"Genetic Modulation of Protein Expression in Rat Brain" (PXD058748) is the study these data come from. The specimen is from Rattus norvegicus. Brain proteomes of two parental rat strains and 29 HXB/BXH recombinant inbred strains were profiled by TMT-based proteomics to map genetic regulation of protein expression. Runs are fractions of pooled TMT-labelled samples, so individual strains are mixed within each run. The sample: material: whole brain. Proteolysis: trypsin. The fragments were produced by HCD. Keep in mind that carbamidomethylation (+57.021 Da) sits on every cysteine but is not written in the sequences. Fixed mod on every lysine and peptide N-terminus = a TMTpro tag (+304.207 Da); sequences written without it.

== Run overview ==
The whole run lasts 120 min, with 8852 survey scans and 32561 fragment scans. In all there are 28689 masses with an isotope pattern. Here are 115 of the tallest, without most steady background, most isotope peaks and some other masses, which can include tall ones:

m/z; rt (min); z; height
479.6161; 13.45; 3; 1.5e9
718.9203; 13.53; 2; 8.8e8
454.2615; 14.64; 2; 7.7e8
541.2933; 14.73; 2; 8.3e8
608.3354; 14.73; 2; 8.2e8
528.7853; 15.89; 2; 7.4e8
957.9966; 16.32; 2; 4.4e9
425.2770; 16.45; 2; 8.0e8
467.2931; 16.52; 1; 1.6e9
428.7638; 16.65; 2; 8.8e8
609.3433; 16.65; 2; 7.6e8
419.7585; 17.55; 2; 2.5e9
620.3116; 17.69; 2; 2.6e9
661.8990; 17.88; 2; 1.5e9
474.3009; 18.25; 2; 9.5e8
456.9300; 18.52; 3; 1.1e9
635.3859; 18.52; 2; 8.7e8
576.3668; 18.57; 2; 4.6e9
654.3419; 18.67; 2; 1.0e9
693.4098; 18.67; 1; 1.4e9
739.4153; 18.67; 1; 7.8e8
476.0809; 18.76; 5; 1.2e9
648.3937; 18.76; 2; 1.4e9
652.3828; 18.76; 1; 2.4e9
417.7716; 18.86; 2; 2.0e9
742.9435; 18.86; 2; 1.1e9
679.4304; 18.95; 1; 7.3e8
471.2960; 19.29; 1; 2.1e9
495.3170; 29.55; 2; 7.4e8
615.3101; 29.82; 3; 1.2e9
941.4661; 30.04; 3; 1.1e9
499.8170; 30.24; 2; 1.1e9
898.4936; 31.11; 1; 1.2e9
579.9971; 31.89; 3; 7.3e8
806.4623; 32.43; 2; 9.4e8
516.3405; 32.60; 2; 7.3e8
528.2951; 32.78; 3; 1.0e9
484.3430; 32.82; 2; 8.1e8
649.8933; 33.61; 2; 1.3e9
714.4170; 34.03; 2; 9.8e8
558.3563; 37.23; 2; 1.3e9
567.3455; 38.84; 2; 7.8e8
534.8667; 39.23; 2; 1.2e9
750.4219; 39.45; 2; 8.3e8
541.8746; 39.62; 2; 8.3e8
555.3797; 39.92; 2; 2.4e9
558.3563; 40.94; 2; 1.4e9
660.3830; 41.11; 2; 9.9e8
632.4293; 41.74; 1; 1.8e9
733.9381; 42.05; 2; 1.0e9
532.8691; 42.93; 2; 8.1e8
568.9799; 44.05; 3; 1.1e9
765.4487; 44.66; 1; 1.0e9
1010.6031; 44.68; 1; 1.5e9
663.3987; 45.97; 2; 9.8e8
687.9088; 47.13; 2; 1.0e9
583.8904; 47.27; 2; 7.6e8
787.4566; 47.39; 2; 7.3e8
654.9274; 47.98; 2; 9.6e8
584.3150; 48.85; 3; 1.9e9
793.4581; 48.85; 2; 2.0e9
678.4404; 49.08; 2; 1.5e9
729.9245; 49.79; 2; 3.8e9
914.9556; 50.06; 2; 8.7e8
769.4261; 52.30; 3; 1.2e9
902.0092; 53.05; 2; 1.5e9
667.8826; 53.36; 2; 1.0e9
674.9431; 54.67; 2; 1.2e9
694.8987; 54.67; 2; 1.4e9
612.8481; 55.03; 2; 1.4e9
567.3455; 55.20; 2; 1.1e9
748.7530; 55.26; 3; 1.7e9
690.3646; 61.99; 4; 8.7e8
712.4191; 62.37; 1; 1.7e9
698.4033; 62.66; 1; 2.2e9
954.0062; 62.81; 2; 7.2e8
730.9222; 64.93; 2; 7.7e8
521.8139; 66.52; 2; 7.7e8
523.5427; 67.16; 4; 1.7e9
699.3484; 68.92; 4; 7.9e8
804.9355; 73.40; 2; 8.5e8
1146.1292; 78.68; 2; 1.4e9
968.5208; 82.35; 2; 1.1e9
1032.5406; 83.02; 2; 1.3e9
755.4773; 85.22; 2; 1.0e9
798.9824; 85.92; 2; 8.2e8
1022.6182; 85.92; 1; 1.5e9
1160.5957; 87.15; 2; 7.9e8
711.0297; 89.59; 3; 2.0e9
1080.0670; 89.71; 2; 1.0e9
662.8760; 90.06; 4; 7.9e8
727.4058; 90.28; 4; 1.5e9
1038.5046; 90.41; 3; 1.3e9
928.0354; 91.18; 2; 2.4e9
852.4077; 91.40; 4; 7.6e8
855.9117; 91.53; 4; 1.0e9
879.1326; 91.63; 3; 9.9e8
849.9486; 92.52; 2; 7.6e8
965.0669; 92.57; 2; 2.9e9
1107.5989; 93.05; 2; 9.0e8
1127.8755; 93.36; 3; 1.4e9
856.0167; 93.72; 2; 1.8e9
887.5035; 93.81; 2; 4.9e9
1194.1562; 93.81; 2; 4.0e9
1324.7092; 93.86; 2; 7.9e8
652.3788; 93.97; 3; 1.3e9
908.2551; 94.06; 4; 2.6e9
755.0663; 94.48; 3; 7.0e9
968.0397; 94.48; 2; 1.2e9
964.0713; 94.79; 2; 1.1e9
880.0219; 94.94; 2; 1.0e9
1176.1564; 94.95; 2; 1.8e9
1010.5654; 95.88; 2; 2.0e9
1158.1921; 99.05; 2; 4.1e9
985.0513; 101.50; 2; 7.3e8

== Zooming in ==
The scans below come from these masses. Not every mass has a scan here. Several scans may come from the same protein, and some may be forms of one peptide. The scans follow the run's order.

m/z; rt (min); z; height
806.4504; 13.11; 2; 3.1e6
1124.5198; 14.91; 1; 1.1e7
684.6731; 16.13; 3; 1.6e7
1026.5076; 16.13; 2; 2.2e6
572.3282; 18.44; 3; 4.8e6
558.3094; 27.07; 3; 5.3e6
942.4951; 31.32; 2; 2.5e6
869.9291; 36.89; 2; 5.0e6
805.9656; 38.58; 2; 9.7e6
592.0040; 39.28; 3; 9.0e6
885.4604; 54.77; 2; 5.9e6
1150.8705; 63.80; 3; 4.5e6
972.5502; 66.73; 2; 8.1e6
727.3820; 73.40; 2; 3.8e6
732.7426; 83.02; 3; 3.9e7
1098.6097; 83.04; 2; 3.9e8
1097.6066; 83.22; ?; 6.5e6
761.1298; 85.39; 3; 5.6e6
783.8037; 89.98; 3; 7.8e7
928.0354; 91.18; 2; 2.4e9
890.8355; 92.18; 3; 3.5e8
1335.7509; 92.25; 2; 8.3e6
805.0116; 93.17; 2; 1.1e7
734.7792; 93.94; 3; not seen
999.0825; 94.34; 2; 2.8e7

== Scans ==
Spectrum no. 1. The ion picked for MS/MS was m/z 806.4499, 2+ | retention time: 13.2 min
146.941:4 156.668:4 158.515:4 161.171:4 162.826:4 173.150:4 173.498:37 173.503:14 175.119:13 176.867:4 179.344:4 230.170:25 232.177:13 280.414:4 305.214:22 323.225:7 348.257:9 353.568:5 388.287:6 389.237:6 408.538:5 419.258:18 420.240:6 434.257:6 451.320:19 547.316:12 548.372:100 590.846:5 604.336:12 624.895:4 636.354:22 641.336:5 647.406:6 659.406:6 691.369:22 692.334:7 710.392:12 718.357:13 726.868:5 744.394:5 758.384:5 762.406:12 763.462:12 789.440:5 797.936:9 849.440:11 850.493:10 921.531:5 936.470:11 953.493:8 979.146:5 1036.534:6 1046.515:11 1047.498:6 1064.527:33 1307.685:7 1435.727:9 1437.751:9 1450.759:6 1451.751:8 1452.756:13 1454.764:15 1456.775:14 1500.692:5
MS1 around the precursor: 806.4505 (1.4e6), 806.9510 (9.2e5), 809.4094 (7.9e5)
Peptide call: NQGSASSQPK 99%
Protein: LysM and putative peptidoglycan-binding domain-containing protein 1 (Lysmd1, Q5HZA4)
Marked peaks: whole tag at 305.214; b1 at 419.258; y1 at 451.320; b2 at 547.316; y2 at 548.372; b3 at 604.336; y3-NH3 at 659.406; b4 at 691.369; b5-H2O at 744.394; b5 at 762.406; y4 at 763.462; p-NH3++ at 797.936; b6 at 849.440; y5 at 850.493; y6 at 921.531; b7 at 936.470; a8 at 1036.534; b8-H2O at 1046.515; b8-NH3 at 1047.498; b8 at 1064.527

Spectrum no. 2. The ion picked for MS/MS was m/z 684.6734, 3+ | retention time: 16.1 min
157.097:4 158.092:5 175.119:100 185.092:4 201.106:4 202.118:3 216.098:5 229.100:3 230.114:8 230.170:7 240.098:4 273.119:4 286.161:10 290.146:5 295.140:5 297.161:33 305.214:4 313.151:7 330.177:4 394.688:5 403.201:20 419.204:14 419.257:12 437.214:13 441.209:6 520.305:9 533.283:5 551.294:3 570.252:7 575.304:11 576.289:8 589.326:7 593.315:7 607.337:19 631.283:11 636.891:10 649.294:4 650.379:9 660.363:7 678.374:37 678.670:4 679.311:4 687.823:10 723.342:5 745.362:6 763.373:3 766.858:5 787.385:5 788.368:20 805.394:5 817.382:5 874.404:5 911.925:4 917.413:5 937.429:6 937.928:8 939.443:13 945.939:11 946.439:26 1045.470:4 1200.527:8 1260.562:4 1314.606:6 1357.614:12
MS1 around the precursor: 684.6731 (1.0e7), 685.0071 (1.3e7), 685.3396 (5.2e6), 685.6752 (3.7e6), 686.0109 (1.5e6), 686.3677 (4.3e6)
Peptide call: NTSAPSQQEPDRFDR 99%
Protein: Transient receptor potential cation channel subfamily V member 2 (Trpv2, Q9WUD2)
Marked peaks: PS-CO internal at 157.097; y1-NH3 at 158.092; y1 at 175.119; PS internal at 185.092; SQ internal at 216.098; y2-NH3 at 273.119; y2 at 290.146; PSQ-H2O internal at 295.140; y4++ at 297.161; whole tag at 305.214; PSQ internal at 313.151; y6-NH3++ at 394.688; y6++ at 403.201; y3-H2O at 419.204; b1 at 419.257; y3 at 437.214; PSQQ internal at 441.209; b2 at 520.305; PSQQE internal at 570.252; y4-H2O at 575.304; y4-NH3 at 576.289; b3-H2O at 589.326; y4 at 593.315; b3 at 607.337; PDRFD internal at 631.283; a4 at 650.379; b4-H2O at 660.363; b4 at 678.374; p-H2O+++ at 678.670; y11-NH3++ at 679.311; y11++ at 687.823; y12++ at 723.342; y13++ at 766.858; y6-H2O at 787.385; y6-NH3 at 788.368; y6 at 805.394; y14++ at 817.382; y7-NH3 at 917.413; b14++ at 939.443; y8-NH3 at 1045.470; y10-NH3 at 1260.562; y11-NH3 at 1357.614

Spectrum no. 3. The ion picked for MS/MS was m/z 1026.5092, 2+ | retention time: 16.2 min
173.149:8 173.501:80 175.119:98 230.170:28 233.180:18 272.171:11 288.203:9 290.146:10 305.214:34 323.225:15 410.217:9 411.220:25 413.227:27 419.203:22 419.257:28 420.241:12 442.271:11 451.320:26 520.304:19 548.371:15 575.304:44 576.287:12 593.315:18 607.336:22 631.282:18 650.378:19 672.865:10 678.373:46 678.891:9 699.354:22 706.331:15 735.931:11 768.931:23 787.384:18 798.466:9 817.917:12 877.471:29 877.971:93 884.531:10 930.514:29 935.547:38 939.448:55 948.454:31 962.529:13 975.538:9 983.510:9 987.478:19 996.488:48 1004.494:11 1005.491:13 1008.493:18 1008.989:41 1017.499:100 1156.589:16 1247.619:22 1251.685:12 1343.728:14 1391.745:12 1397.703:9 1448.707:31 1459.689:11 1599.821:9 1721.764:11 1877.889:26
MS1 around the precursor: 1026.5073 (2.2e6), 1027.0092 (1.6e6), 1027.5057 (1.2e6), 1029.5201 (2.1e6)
Same neutral mass as scan 2, in a different charge state and at about the same time. Shared peaks include that scan's b1, b2, b3, b4, b14++, y1, y2 and y4.
Peptide call: NTSAPSQQEPDRFDR 99%
Protein: Transient receptor potential cation channel subfamily V member 2 (Trpv2, Q9WUD2)
Marked peaks: y1 at 175.119; y2 at 290.146; whole tag at 305.214; y3-H2O at 419.203; b1 at 419.257; b2 at 520.304; y4-H2O at 575.304; y4-NH3 at 576.287; y4 at 593.315; b3 at 607.336; PDRFD internal at 631.282; a4 at 650.378; b4 at 678.373; y6-H2O at 787.384; b14++ at 939.448; p-H2O++ at 1017.499; b9 at 1247.619; b11 at 1459.689; b14 at 1877.889

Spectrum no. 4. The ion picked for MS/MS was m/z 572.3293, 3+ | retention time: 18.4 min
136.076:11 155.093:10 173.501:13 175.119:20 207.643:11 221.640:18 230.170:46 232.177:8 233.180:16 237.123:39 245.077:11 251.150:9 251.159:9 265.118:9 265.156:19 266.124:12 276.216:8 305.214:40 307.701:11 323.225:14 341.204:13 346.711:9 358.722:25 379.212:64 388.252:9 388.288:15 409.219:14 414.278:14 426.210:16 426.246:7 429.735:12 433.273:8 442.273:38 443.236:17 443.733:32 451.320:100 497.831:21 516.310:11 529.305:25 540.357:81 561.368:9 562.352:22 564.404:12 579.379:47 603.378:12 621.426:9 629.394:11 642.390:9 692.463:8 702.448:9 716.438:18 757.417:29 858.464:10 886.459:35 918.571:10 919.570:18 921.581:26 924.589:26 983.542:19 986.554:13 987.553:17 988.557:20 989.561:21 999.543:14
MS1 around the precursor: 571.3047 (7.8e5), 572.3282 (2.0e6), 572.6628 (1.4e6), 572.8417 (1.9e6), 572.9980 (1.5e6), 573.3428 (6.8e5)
Peptide call: HSIDELHQK 99%
Protein: A-kinase anchor protein SPHKAP (Sphkap, P0C6C0)
Marked peaks: b1++ at 221.640; b2++ at 265.156; whole tag at 305.214; y3++ at 358.722; b4++ at 379.212; a1 at 414.278; b1 at 442.273; b5++ at 443.733; y1 at 451.320; b2 at 529.305; y2-H2O at 561.368; y2-NH3 at 562.352; y2 at 579.379; b3 at 642.390; y3 at 716.438; b4 at 757.417; a5 at 858.464; b5 at 886.459; b6 at 999.543

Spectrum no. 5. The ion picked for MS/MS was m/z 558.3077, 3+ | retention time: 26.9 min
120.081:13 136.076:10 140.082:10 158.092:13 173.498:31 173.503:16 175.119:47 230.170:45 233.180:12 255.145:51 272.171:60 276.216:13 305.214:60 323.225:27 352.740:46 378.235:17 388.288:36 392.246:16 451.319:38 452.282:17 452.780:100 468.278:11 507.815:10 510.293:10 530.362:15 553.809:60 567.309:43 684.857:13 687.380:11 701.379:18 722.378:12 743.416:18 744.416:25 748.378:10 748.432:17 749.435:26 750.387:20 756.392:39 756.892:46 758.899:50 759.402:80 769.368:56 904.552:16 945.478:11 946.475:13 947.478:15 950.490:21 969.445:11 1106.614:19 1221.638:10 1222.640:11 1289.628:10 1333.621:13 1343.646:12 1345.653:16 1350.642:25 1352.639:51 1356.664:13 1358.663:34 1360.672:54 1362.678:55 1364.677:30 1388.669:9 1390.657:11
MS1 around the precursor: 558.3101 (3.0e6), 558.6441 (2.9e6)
Peptide call: FDSDAEKPR 99%
Protein: RT1 class Ia, locus A1 (ENSRNOG00000069209, A0A8I5ZMP3)
Marked peaks: imm F at 120.081; y1-NH3 at 158.092; y1 at 175.119; y2-NH3 at 255.145; y2 at 272.171; whole tag at 305.214; y3++ at 352.740; b1 at 452.282; y5++ at 452.780; y6++ at 510.293; y7++ at 553.809; b2 at 567.309; b7++ at 701.379; b4 at 769.368; y5 at 904.552; b6 at 969.445; y7 at 1106.614; y8 at 1221.638; y8 isotope at 1222.640

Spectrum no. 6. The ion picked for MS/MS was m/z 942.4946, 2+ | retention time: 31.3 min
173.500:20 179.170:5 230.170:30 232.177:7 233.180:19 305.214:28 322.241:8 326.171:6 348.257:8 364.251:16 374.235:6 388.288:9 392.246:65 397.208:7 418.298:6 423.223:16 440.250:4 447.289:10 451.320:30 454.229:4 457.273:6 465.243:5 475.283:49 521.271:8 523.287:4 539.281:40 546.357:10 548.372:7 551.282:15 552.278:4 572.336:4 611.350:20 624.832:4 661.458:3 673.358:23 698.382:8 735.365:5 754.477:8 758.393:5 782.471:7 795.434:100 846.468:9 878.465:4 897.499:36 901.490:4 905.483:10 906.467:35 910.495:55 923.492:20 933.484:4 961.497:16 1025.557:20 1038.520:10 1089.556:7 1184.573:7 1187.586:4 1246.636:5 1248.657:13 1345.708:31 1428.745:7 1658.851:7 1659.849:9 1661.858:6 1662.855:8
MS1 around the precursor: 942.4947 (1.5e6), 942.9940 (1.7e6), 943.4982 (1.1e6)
Peptide call: SM[+15.9949]PPLDQPSCK 99%
Protein: Endophilin-A2 (Sh3gl1, O35964)
Marked peaks: whole tag at 305.214; PLD internal at 326.171; a1 at 364.251; b1 at 392.246; PPLD internal at 423.223; y1 at 451.320; PLDQ internal at 454.229; b2-CH4SO at 475.283; b2-H2O at 521.271; b2 at 539.281; PPLDQ internal at 551.282; b3-CH4SO at 572.336; y2 at 611.350; y8++ at 624.832; y9++ at 673.358; y3 at 698.382; b5-CH4SO at 782.471; y4 at 795.434; b5 at 846.468; b6-CH4SO at 897.499; y5-H2O at 905.483; y5-NH3 at 906.467; p-CH4SO++ at 910.495; y5 at 923.492; p-H2O++ at 933.484; b6 at 961.497; b7-CH4SO at 1025.557; y6 at 1038.520; b7 at 1089.556; y8 at 1248.657; y9 at 1345.708; y10-CH4SO at 1428.745

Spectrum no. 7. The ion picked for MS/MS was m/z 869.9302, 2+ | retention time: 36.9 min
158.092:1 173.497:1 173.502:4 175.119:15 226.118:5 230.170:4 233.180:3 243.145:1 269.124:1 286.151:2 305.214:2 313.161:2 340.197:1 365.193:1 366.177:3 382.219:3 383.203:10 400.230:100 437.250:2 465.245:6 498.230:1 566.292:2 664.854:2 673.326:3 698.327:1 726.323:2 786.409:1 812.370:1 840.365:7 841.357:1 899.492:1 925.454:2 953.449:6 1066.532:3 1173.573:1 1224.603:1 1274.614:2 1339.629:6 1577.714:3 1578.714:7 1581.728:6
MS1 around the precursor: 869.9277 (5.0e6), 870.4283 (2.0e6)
Peptide call: CTCNLLGTDPQR 99%
Protein: Laminin subunit beta-2 (Lamb2, P15800)
Marked peaks: y1-NH3 at 158.092; y1 at 175.119; PQ internal at 226.118; y2-NH3 at 286.151; whole tag at 305.214; y3-H2O at 382.219; y3-NH3 at 383.203; y3 at 400.230; a1 at 437.250; b1 at 465.245; y4-NH3 at 498.230; b2 at 566.292; y6 at 673.326; a3 at 698.327; b3 at 726.323; y7 at 786.409; a4 at 812.370; b4 at 840.365; y8 at 899.492; a5 at 925.454; b5 at 953.449; b6 at 1066.532; y10 at 1173.573; b8 at 1224.603; y11 at 1274.614; b9 at 1339.629

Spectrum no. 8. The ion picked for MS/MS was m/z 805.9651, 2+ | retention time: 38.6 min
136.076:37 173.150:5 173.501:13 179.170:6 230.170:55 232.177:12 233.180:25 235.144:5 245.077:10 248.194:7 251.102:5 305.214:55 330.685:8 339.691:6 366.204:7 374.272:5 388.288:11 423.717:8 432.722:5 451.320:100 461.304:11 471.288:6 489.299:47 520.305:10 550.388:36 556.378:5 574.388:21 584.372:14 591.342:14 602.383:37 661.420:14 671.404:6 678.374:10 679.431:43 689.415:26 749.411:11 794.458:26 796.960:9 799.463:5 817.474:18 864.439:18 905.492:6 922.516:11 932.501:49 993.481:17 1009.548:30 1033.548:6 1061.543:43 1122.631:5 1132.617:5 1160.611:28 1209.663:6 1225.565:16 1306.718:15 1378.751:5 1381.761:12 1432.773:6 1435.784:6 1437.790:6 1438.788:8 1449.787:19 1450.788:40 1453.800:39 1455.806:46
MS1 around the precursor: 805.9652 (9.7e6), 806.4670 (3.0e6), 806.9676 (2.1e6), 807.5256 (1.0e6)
Peptide call: PSLSQDEVK 90%
Marked peaks: DE internal at 245.077; whole tag at 305.214; a1 at 374.272; y1 at 451.320; a2 at 461.304; b2-H2O at 471.288; b2 at 489.299; y2 at 550.388; a3 at 574.388; b3-H2O at 584.372; b3 at 602.383; y3-H2O at 661.420; b4-H2O at 671.404; y3 at 679.431; b4 at 689.415; y4 at 794.458; p-H2O++ at 796.960; b5-H2O at 799.463; b5 at 817.474; y5-NH3 at 905.492; y5 at 922.516; b6 at 932.501; y6 at 1009.548; a7 at 1033.548; b7 at 1061.543; y7 at 1122.631; a8 at 1132.617; b8 at 1160.611; y8 at 1209.663

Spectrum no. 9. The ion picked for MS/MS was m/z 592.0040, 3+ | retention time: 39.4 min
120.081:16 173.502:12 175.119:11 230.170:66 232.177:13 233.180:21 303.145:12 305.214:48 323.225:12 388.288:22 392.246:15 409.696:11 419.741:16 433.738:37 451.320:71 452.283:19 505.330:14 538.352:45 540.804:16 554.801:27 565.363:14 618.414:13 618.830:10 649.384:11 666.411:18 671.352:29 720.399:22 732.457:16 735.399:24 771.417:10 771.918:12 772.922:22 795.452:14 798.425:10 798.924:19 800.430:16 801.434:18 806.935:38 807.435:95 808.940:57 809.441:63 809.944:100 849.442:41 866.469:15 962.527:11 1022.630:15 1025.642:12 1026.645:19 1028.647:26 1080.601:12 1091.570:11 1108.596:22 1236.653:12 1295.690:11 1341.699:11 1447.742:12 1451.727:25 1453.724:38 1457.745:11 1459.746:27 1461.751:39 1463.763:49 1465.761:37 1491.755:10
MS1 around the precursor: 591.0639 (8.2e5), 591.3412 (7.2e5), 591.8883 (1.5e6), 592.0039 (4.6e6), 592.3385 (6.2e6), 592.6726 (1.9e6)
Peptide call: FREEIEQSK 99%
Protein: Nuclear mitotic apparatus protein 1 (Numa1, F1LW91)
Marked peaks: imm F at 120.081; whole tag at 305.214; b4++ at 433.738; y1 at 451.320; b1 at 452.283; y2 at 538.352; b6++ at 554.801; b7++ at 618.830; y3-NH3 at 649.384; y3 at 666.411; b3-NH3 at 720.399; y4 at 795.452; b4-NH3 at 849.442; b4 at 866.469; b5-NH3 at 962.527; a6 at 1080.601; b6-NH3 at 1091.570; b6 at 1108.596; b7 at 1236.653

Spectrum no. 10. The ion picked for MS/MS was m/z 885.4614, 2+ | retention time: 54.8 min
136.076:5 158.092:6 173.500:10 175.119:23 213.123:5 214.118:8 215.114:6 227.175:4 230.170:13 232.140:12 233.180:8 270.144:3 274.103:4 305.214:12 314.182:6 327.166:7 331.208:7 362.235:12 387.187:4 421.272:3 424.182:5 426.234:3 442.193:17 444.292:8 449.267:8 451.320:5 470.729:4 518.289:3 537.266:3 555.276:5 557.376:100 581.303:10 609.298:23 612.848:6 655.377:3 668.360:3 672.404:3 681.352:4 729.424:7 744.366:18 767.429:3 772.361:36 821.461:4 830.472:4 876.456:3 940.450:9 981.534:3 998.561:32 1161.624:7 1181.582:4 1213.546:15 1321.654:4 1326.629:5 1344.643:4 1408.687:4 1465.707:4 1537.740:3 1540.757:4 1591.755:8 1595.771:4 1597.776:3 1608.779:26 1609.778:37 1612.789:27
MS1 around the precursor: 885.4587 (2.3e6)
Peptide call: GSCYPATGDLLVGR 99%
Protein: Laminin subunit beta-2 (Lamb2, P15800)
Marked peaks: imm Y at 136.076; y1-NH3 at 158.092; y1 at 175.119; y2-NH3 at 215.114; LL internal at 227.175; y2 at 232.140; PAT internal at 270.144; TGD internal at 274.103; whole tag at 305.214; y3-NH3 at 314.182; PATG internal at 327.166; y3 at 331.208; b1 at 362.235; TGDL internal at 387.187; a2 at 421.272; PATGD internal at 442.193; y4 at 444.292; b2 at 449.267; PATGDL internal at 555.276; y5 at 557.376; a3 at 581.303; b3 at 609.298; y6-NH3 at 655.377; y6 at 672.404; y7 at 729.424; a4 at 744.366; b4 at 772.361; y8 at 830.472; p-H2O++ at 876.456; b6 at 940.450; y10-NH3 at 981.534; y10 at 998.561; y11 at 1161.624; b9 at 1213.546; y12 at 1321.654; b10 at 1326.629; y13 at 1408.687

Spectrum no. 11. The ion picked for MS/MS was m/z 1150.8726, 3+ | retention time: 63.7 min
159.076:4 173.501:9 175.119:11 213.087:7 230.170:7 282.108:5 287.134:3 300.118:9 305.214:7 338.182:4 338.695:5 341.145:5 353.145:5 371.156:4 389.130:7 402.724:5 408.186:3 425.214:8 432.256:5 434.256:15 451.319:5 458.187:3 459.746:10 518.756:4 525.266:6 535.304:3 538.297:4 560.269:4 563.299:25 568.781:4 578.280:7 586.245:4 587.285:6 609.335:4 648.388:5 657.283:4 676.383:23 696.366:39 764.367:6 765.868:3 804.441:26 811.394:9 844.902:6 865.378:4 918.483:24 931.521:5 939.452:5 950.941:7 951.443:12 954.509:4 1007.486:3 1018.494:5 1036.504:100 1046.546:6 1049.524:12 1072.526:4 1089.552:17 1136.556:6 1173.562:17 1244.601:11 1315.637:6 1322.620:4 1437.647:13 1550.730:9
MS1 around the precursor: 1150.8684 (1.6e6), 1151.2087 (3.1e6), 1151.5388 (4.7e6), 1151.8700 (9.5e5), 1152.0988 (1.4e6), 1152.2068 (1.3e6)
Peptide call: EELQNMSADDLPDSASQAAHPQDSALSYR 99%
Protein: GTPase activating protein and VPS9 domains 1 (Gapvd1, A0A8I5Y674)
Marked peaks: SA internal at 159.076; y1 at 175.119; PD internal at 213.087; PDS-H2O internal at 282.108; ASQ internal at 287.134; PDS internal at 300.118; whole tag at 305.214; y2 at 338.182; PQD internal at 341.145; PDSA internal at 371.156; SADD internal at 389.130; y3-NH3 at 408.186; y3 at 425.214; b1 at 434.256; PDSAS internal at 458.187; y9++ at 518.756; a2 at 535.304; y4 at 538.297; b2 at 563.299; y10-H2O++ at 578.280; PDSASQ internal at 586.245; y10++ at 587.285; y5 at 609.335; a3 at 648.388; b3 at 676.383; y6 at 696.366; y14++ at 765.868; b4 at 804.441; y7 at 811.394; y16++ at 844.902; b5 at 918.483; y8 at 939.452; y18++ at 950.941; y18++ isotope at 951.443; y19++ at 1007.486; y9-H2O at 1018.494; y9 at 1036.504; b6 at 1049.524; b7 at 1136.556; y10 at 1173.562; y11 at 1244.601; y12 at 1315.637; b9 at 1322.620; b10 at 1437.647; b11 at 1550.730

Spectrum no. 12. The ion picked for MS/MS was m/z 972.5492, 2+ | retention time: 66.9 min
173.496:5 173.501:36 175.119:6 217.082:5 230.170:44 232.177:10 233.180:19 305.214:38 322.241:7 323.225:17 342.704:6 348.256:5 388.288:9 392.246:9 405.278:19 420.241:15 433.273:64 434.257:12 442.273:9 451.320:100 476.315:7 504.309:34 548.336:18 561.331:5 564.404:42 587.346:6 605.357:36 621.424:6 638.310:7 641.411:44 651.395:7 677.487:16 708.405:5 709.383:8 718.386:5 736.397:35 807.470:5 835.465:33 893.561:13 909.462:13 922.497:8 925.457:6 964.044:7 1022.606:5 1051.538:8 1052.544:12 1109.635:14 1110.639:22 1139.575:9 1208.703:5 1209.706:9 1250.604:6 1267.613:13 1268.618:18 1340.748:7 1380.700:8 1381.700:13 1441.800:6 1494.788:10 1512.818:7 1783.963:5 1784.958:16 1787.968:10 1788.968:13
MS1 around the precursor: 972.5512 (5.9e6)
Peptide call: QATMVSESEILK 99%
Protein: Constitutive coactivator of peroxisome proliferator-activated receptor gamma (Fam120b, A0A0G2K8J8)
Marked peaks: SE internal at 217.082; whole tag at 305.214; a1 at 405.278; b1 at 433.273; y1 at 451.320; a2 at 476.315; b2 at 504.309; y2 at 564.404; b3-H2O at 587.346; b3 at 605.357; y3 at 677.487; a4 at 708.405; b4-H2O at 718.386; b4 at 736.397; a5 at 807.470; b5 at 835.465; y5 at 893.561; b6 at 922.497; p-NH3++ at 964.044; y6 at 1022.606; b7 at 1051.538; y7 at 1109.635; y8 at 1208.703; b9 at 1267.613; b9 isotope at 1268.618; b10 at 1380.700; b10 isotope at 1381.700

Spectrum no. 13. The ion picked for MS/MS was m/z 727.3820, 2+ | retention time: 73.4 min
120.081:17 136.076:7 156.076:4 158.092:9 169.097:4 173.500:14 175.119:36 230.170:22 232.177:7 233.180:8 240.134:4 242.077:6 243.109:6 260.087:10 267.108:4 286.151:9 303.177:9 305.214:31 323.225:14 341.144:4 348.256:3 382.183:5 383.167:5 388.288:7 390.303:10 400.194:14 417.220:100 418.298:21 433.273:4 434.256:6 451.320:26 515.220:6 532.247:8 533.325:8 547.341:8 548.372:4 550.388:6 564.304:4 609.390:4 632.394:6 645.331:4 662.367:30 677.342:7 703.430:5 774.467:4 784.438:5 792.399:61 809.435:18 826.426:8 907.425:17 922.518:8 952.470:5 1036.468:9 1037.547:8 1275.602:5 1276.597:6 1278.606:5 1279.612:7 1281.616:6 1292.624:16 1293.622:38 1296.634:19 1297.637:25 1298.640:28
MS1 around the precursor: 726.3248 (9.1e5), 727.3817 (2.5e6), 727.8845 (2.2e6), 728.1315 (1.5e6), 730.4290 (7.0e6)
Peptide call: LEDFLDNQR 99%
Protein: Serine/threonine-protein kinase N2 (Pkn2, O08874)
Marked peaks: imm F at 120.081; y1-NH3 at 158.092; y1 at 175.119; NQ internal at 243.109; y2-NH3 at 286.151; y2 at 303.177; whole tag at 305.214; a1 at 390.303; y3-NH3 at 400.194; y3 at 417.220; b1 at 418.298; y4-NH3 at 515.220; y4 at 532.247; b2 at 547.341; y5 at 645.331; b3 at 662.367; y6 at 792.399; b4 at 809.435; y7 at 907.425; b5 at 922.518; y8 at 1036.468; b6 at 1037.547

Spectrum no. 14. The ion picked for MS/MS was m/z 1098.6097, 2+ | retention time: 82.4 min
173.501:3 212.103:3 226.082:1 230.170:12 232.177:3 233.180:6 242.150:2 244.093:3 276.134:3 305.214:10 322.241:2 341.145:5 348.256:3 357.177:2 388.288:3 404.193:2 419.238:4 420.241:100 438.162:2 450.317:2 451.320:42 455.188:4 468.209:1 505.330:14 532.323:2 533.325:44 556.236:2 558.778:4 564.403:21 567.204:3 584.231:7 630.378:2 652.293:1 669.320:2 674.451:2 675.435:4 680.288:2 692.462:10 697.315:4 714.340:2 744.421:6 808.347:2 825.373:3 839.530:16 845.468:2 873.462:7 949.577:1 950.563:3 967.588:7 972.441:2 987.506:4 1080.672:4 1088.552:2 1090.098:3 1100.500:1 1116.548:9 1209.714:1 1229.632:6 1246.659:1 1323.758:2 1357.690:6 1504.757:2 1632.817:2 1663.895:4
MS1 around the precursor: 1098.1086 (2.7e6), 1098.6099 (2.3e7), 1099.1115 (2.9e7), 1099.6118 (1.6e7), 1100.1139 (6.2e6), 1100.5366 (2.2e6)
Peptide call: DIPNENELQFQIK 99%
Protein: AP-2 complex subunit beta (Ap2b1, P62944)
Marked peaks: PN internal at 212.103; NE-H2O internal at 226.082; LQ internal at 242.150; NE internal at 244.093; QF internal at 276.134; whole tag at 305.214; PNE internal at 341.145; NEL internal at 357.177; QFQ internal at 404.193; b1 at 420.241; y1 at 451.320; PNEN internal at 455.188; a2 at 505.330; y6-NH3++ at 532.323; b2 at 533.325; y2 at 564.403; PNENE internal at 584.231; b3 at 630.378; y3-H2O at 674.451; y3-NH3 at 675.435; y3 at 692.462; PNENEL internal at 697.315; b4 at 744.421; y4 at 839.530; a5 at 845.468; b5 at 873.462; y5-NH3 at 950.563; y5 at 967.588; b6 at 987.506; y6 at 1080.672; a7 at 1088.552; p-NH3++ at 1090.098; b7 at 1116.548; y7 at 1209.714; b8 at 1229.632; y8 at 1323.758; b9 at 1357.690; b10 at 1504.757; b11 at 1632.817; y11 at 1663.895

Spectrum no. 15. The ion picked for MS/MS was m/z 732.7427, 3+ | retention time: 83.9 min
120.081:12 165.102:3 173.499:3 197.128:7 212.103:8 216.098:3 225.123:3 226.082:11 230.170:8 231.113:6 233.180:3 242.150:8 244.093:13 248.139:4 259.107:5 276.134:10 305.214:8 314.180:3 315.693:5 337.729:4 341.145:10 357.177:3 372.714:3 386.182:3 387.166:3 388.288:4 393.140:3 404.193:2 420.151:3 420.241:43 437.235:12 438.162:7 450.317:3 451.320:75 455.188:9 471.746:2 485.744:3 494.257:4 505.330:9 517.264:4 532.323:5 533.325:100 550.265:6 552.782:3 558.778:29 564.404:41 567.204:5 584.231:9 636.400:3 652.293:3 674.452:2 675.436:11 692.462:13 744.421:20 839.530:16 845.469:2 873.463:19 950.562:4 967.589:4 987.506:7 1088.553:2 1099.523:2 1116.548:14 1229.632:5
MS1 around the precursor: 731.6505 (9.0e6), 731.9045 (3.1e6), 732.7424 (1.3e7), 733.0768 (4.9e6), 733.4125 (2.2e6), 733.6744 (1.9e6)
Same neutral mass as scan 14, at another charge. The peaks in common include that scan's b6, b7, b8, y1, y2, y3, y4 and y5.
Peptide call: DIPNENELQFQIK 99%
Protein: AP-2 complex subunit beta (Ap2b1, P62944)
Marked peaks: imm F at 120.081; PN internal at 212.103; NE-CO internal at 216.098; NE-H2O internal at 226.082; LQ internal at 242.150; NE internal at 244.093; QF-CO internal at 248.139; QF internal at 276.134; whole tag at 305.214; PNE internal at 341.145; NEL internal at 357.177; QFQ internal at 404.193; b1 at 420.241; y1 at 451.320; PNEN internal at 455.188; a2 at 505.330; y6-NH3++ at 532.323; b2 at 533.325; y2 at 564.404; PNENE internal at 584.231; y3-H2O at 674.452; y3-NH3 at 675.436; y3 at 692.462; b4 at 744.421; y4 at 839.530; a5 at 845.469; b5 at 873.463; y5-NH3 at 950.562; y5 at 967.589; b6 at 987.506; a7 at 1088.553; b7-NH3 at 1099.523; b7 at 1116.548; b8 at 1229.632

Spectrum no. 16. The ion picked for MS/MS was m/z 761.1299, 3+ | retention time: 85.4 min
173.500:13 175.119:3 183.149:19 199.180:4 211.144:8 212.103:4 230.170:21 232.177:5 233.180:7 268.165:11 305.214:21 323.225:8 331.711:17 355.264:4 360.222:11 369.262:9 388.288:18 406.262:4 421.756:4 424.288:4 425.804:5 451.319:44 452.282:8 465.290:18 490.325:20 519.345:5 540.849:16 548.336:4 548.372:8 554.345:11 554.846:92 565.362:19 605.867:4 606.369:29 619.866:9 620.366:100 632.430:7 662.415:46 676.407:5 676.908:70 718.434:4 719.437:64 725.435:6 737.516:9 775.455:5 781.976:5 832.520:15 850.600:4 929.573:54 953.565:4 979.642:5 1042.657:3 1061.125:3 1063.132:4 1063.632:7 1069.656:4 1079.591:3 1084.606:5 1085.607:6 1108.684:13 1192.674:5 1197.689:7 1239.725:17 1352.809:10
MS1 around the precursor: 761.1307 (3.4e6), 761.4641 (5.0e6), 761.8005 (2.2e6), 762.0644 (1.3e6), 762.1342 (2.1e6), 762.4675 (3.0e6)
Peptide call: KIEEMLPLGPNK 99%
Protein: Constitutive coactivator of peroxisome proliferator-activated receptor gamma (Fam120b, A0A0G2K8J8)
Marked peaks: LP-CO internal at 183.149; LP internal at 211.144; PN internal at 212.103; PLG internal at 268.165; whole tag at 305.214; y3++ at 331.711; y4++ at 360.222; b1++ at 369.262; b2++ at 425.804; y1 at 451.319; y6++ at 465.290; b3++ at 490.325; y2-NH3 at 548.336; b4++ at 554.846; y2 at 565.362; b5++ at 620.366; y3 at 662.415; b6++ at 676.908; y4 at 719.437; b7++ at 725.435; b1 at 737.516; b8++ at 781.976; y5 at 832.520; b2 at 850.600; y6 at 929.573; b3 at 979.642; y7 at 1042.657; b4 at 1108.684; b5 at 1239.725; b6 at 1352.809

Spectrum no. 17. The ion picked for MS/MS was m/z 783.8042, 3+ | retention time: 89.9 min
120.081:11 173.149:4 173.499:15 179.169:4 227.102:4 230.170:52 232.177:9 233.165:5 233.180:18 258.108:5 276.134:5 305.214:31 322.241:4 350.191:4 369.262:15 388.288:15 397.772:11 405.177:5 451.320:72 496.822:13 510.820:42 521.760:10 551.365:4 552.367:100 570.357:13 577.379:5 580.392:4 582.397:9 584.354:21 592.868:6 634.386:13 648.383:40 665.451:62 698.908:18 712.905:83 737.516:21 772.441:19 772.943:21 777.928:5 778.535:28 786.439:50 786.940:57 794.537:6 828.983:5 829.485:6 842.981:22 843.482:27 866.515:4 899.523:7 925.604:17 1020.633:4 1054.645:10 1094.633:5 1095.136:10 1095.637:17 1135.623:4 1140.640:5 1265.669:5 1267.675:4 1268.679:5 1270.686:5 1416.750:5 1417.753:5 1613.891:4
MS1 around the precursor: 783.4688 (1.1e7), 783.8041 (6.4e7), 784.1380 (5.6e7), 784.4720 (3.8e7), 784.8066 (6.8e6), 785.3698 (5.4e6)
Peptide call: KGPEFQEFLLTK 99%
Protein: Rap1 GTPase-activating protein (Rap1gap, A0A8I5ZN32)
Marked peaks: imm F at 120.081; PE internal at 227.102; QE internal at 258.108; FQ internal at 276.134; whole tag at 305.214; b1++ at 369.262; b2++ at 397.772; EFQ internal at 405.177; y1 at 451.320; b4++ at 510.820; y2 at 552.367; b5++ at 584.354; b6++ at 648.383; y3 at 665.451; b7++ at 712.905; b1 at 737.516; b8-NH3++ at 777.928; y4 at 778.535; b8++ at 786.439; b8++ isotope at 786.940; b2 at 794.537; b9++ at 842.981; b9++ isotope at 843.482; b10++ at 899.523; y5 at 925.604; b4 at 1020.633; y6 at 1054.645

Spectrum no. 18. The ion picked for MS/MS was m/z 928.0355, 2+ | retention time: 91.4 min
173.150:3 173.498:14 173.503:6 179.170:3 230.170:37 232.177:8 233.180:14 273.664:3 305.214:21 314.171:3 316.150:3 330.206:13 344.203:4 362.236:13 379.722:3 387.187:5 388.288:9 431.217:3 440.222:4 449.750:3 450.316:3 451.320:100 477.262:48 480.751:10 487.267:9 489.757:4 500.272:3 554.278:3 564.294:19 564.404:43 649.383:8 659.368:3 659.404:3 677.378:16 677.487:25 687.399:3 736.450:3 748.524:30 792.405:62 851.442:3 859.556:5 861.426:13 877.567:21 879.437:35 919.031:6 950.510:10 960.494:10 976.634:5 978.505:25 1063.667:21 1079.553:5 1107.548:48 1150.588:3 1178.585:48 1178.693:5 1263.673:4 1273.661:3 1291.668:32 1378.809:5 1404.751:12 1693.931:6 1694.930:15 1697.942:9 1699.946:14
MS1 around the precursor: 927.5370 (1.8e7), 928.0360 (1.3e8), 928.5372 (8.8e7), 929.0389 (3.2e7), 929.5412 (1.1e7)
Peptide call: GDSLDSVEALIK 50%; alternatively GDSLDSVEALLK 50%
The sequence fits with Ile and with Leu.
Protein: Spectrin alpha chain, non-erythrocytic 1 (Sptan1, P16086)
Marked peaks (best match): whole tag at 305.214; EAL internal at 314.171; DSL internal at 316.150; b1 at 362.236; SVEA internal at 387.187; y1 at 451.320; b2 at 477.262; b3 at 564.294; y2 at 564.404; a4 at 649.383; b4-H2O at 659.368; b4 at 677.378; y3 at 677.487; y4 at 748.524; b5 at 792.405; a6 at 851.442; y5-H2O at 859.556; b6-H2O at 861.426; y5 at 877.567; b6 at 879.437; p-H2O++ at 919.031; a7 at 950.510; b7-H2O at 960.494; y6 at 976.634; b7 at 978.505; y7 at 1063.667; a8 at 1079.553; b8 at 1107.548; a9 at 1150.588; b9 at 1178.585; y8 at 1178.693; a10 at 1263.673; b10-H2O at 1273.661; b10 at 1291.668; y10 at 1378.809; b11 at 1404.751

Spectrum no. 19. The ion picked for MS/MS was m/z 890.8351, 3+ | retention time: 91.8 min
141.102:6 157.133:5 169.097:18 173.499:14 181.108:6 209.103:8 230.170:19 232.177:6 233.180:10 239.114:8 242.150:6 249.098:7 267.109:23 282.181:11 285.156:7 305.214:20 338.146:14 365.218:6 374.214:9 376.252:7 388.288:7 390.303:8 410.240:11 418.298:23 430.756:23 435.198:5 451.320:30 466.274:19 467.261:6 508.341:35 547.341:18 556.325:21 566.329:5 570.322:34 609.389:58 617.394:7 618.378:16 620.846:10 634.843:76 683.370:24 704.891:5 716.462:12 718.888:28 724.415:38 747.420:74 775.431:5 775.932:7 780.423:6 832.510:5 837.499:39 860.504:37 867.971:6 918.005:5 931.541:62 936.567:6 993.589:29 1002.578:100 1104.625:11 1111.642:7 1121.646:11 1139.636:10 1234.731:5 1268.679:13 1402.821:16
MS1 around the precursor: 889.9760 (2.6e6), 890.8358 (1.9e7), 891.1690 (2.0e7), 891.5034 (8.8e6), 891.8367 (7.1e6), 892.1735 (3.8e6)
Peptide call: LEAELAAHEPAIQGVLDTGK 99%
Protein: Spectrin alpha chain, non-erythrocytic 1 (Sptan1, P16086)
Marked peaks: PA-CO internal at 141.102; PA internal at 169.097; AH-CO internal at 181.108; AH internal at 209.103; HE-CO internal at 239.114; IQ internal at 242.150; HE-H2O internal at 249.098; HE internal at 267.109; PAI internal at 282.181; QGV internal at 285.156; whole tag at 305.214; AHE internal at 338.146; a1 at 390.303; PAIQ internal at 410.240; b1 at 418.298; AHEP internal at 435.198; y1 at 451.320; PAIQG internal at 467.261; y2 at 508.341; b2 at 547.341; PAIQGV internal at 566.329; b8++ at 570.322; y3 at 609.389; b3 at 618.378; b9++ at 634.843; b10++ at 683.370; b11++ at 718.888; y4 at 724.415; b4 at 747.420; b12++ at 775.431; b12++ isotope at 775.932; a5 at 832.510; y5 at 837.499; b5 at 860.504; b14++ at 867.971; b6 at 931.541; y6 at 936.567; y7 at 993.589; b7 at 1002.578; y8-NH3 at 1104.625; a8 at 1111.642; y8 at 1121.646; b8 at 1139.636; y9 at 1234.731; b9 at 1268.679; y11 at 1402.821

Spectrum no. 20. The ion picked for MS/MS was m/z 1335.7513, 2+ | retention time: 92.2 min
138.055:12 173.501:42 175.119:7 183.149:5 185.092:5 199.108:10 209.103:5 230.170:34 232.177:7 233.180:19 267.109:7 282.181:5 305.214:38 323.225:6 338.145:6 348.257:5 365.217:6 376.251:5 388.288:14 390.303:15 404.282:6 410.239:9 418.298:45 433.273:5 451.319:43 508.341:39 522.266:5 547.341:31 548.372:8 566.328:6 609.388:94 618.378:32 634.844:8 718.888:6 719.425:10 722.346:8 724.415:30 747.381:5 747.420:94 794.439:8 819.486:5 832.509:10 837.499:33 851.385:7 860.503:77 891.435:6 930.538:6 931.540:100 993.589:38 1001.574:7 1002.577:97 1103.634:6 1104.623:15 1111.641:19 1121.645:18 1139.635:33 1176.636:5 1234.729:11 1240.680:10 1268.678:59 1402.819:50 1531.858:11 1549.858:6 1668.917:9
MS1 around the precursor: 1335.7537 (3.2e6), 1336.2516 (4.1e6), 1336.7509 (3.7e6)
The same neutral mass as scan 19, at another charge and at about the same time. Shared peaks include that scan's y2, y3, y4, y5, y7, y8, y9 and y11.
Peptide call: LEAELAAHEPAIQGVLDTGK 99%
Protein: Spectrin alpha chain, non-erythrocytic 1 (Sptan1, P16086)
Marked peaks: AH internal at 209.103; HE internal at 267.109; PAI internal at 282.181; whole tag at 305.214; AHE internal at 338.145; a1 at 390.303; PAIQ internal at 410.239; b1 at 418.298; y1 at 451.319; y2 at 508.341; b2 at 547.341; PAIQGV internal at 566.328; y3 at 609.388; b3 at 618.378; b11++ at 718.888; a4 at 719.425; y4 at 724.415; b4 at 747.420; y5-H2O at 819.486; a5 at 832.509; y5 at 837.499; b5 at 860.503; b6 at 931.540; y7 at 993.589; b7 at 1002.577; y8-H2O at 1103.634; y8-NH3 at 1104.623; a8 at 1111.641; y8 at 1121.645; b8 at 1139.635; y9 at 1234.729; a9 at 1240.680; b9 at 1268.678; y11 at 1402.819; y12 at 1531.858; b12 at 1549.858; y13 at 1668.917

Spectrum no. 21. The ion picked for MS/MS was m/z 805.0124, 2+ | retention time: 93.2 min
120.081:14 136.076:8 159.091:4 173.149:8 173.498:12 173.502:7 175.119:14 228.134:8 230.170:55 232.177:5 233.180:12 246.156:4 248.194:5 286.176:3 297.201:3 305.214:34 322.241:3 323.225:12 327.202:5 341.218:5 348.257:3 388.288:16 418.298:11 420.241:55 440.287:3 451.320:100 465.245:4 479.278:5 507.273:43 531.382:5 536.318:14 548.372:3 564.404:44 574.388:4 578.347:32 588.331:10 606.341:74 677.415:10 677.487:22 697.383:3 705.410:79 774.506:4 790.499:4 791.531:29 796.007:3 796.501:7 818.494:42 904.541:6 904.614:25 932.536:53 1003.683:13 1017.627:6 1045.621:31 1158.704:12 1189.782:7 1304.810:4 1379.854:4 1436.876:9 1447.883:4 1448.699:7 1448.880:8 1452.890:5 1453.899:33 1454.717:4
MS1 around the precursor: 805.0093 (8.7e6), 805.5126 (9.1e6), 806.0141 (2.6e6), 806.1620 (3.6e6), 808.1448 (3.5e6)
Peptide call: DSVVLNLLK 99%
Protein: Centromere/kinetochore protein zw10 homolog (Zw10, Q4V8C2)
Marked peaks: LN internal at 228.134; SVV internal at 286.176; whole tag at 305.214; VLN internal at 327.202; LNL internal at 341.218; b1 at 420.241; VLNL internal at 440.287; y1 at 451.320; a2 at 479.278; b2 at 507.273; y2 at 564.404; a3 at 578.347; b3-H2O at 588.331; b3 at 606.341; a4 at 677.415; y3 at 677.487; b4 at 705.410; y4-NH3 at 774.506; a5 at 790.499; y4 at 791.531; p-H2O++ at 796.007; p-NH3++ at 796.501; b5 at 818.494; a6 at 904.541; y5 at 904.614; b6 at 932.536; y6 at 1003.683; a7 at 1017.627; b7 at 1045.621; b8 at 1158.704; y8 at 1189.782

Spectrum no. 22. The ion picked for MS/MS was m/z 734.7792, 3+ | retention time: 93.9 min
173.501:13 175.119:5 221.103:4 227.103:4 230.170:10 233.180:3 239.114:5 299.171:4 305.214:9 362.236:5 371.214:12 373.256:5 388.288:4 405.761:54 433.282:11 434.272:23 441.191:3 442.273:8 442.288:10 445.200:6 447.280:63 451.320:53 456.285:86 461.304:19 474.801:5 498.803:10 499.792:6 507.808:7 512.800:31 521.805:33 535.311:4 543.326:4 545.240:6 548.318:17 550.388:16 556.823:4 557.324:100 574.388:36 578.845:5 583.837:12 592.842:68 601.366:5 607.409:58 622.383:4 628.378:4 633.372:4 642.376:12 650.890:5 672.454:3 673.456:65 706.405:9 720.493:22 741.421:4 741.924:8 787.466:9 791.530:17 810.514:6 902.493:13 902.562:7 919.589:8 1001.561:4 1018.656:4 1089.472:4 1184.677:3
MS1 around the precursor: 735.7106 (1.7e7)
Peptide call: GVIVHTMAAVQALGVK 99%
Protein: Fatty acid CoA ligase Acsl3 (Acsl3, Q63151)
Marked peaks: HT-H2O internal at 221.103; HT internal at 239.114; AVQ internal at 299.171; whole tag at 305.214; b1 at 362.236; b5++ at 405.761; HTMA internal at 441.191; b6-H2O++ at 447.280; y1 at 451.320; b6++ at 456.285; b2 at 461.304; b7-H2O++ at 512.800; b7++ at 521.805; b8-H2O++ at 548.318; y2 at 550.388; b8++ at 557.324; b3 at 574.388; b9-H2O++ at 583.837; b9++ at 592.842; y3 at 607.409; b10-H2O++ at 633.372; b10++ at 642.376; b4 at 673.456; b11++ at 706.405; y4 at 720.493; b12++ at 741.924; y5 at 791.530; b5 at 810.514; y6-NH3 at 902.562; y6 at 919.589; y7 at 1018.656; b9 at 1184.677

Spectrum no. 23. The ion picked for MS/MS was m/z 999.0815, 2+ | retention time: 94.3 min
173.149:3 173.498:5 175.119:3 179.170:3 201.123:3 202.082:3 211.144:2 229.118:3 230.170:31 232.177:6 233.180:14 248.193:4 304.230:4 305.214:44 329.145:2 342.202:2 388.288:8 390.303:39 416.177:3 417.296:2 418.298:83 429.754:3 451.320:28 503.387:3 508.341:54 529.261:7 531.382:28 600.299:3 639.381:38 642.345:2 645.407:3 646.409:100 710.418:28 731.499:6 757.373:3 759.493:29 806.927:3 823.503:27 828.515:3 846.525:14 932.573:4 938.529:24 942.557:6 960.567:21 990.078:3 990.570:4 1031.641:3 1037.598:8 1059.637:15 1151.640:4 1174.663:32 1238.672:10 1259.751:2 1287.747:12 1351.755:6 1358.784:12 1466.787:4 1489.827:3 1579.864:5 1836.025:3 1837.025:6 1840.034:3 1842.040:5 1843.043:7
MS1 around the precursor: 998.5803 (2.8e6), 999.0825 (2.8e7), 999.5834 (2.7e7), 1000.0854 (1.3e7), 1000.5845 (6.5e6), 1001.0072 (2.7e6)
Peptide call: ILDISNVDLAMGK 99%
Protein: Mitochondrial import inner membrane translocase subunit TIM44 (Timm44, O35094)
Marked peaks: IS internal at 201.123; SN internal at 202.082; LD internal at 229.118; whole tag at 305.214; NVD internal at 329.145; LDI internal at 342.202; a1 at 390.303; SNVD internal at 416.177; b1 at 418.298; y1 at 451.320; a2 at 503.387; y2 at 508.341; b2 at 531.382; y3 at 639.381; b3 at 646.409; y4 at 710.418; a4 at 731.499; b4 at 759.493; y5 at 823.503; b5-H2O at 828.515; b5 at 846.525; a6 at 932.573; y6 at 938.529; b6-H2O at 942.557; b6 at 960.567; p-H2O++ at 990.078; p-NH3++ at 990.570; a7 at 1031.641; y7 at 1037.598; b7 at 1059.637; y8 at 1151.640; b8 at 1174.663; y9 at 1238.672; a9 at 1259.751; b9 at 1287.747; y10 at 1351.755; b10 at 1358.784; y11 at 1466.787; b11 at 1489.827; y12 at 1579.864

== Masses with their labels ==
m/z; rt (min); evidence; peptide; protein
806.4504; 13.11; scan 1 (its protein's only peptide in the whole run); NQGSASSQPK; Lysmd1 (rests on one peptide)
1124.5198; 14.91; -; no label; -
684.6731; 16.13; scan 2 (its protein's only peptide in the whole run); NTSAPSQQEPDRFDR; Trpv2 (rests on one peptide)
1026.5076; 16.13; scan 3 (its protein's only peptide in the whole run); NTSAPSQQEPDRFDR; Trpv2 (rests on one peptide)
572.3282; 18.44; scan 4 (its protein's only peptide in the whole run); HSIDELHQK; Sphkap (rests on one peptide)
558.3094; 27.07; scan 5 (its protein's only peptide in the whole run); FDSDAEKPR; RT1 class Ia, locus A1 (A0A8I5ZMP3) (rests on one peptide)
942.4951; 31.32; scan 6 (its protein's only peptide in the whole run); SM[+15.9949]PPLDQPSCK; Sh3gl1 (rests on one peptide)
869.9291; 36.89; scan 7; CTCNLLGTDPQR; Lamb2
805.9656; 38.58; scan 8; PSLSQDEVK; -
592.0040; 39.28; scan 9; FREEIEQSK; Numa1
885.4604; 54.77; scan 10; GSCYPATGDLLVGR; Lamb2
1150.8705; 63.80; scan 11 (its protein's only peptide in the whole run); EELQNMSADDLPDSASQAAHPQDSALSYR; Gapvd1 (rests on one peptide)
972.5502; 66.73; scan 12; QATMVSESEILK; Fam120b
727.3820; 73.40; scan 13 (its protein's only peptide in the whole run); LEDFLDNQR; Pkn2 (rests on one peptide)
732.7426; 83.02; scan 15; DIPNENELQFQIK; Ap2b1
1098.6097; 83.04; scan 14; DIPNENELQFQIK; Ap2b1
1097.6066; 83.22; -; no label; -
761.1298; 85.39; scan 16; KIEEMLPLGPNK; Fam120b
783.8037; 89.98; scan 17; KGPEFQEFLLTK; Rap1gap
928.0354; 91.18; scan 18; GDSLDSVEALIK (I or L uncertain); Sptan1
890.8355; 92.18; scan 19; LEAELAAHEPAIQGVLDTGK; Sptan1
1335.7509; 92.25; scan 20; LEAELAAHEPAIQGVLDTGK; Sptan1
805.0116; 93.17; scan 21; DSVVLNLLK; Zw10
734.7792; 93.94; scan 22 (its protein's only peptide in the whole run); GVIVHTMAAVQALGVK; Acsl3 (rests on one peptide)
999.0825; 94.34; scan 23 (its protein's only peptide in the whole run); ILDISNVDLAMGK; Timm44 (rests on one peptide)

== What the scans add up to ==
- Scans 7 and 10: 2 peptides of Laminin subunit beta-2 (Lamb2, P15800). These scans cover residues 48-61 and 1041-1052 of its 1801 residues.
- Scans 12 and 16: 2 peptides of Constitutive coactivator of peroxisome proliferator-activated receptor gamma (Fam120b, A0A0G2K8J8). These scans cover residues 283-294 and 444-455 of its 789 residues.
- Scans 18, 19 and 20: 2 peptides of Spectrin alpha chain, non-erythrocytic 1 (Sptan1, P16086). These scans cover residues 496-507 and 1809-1828 of its 2472 residues.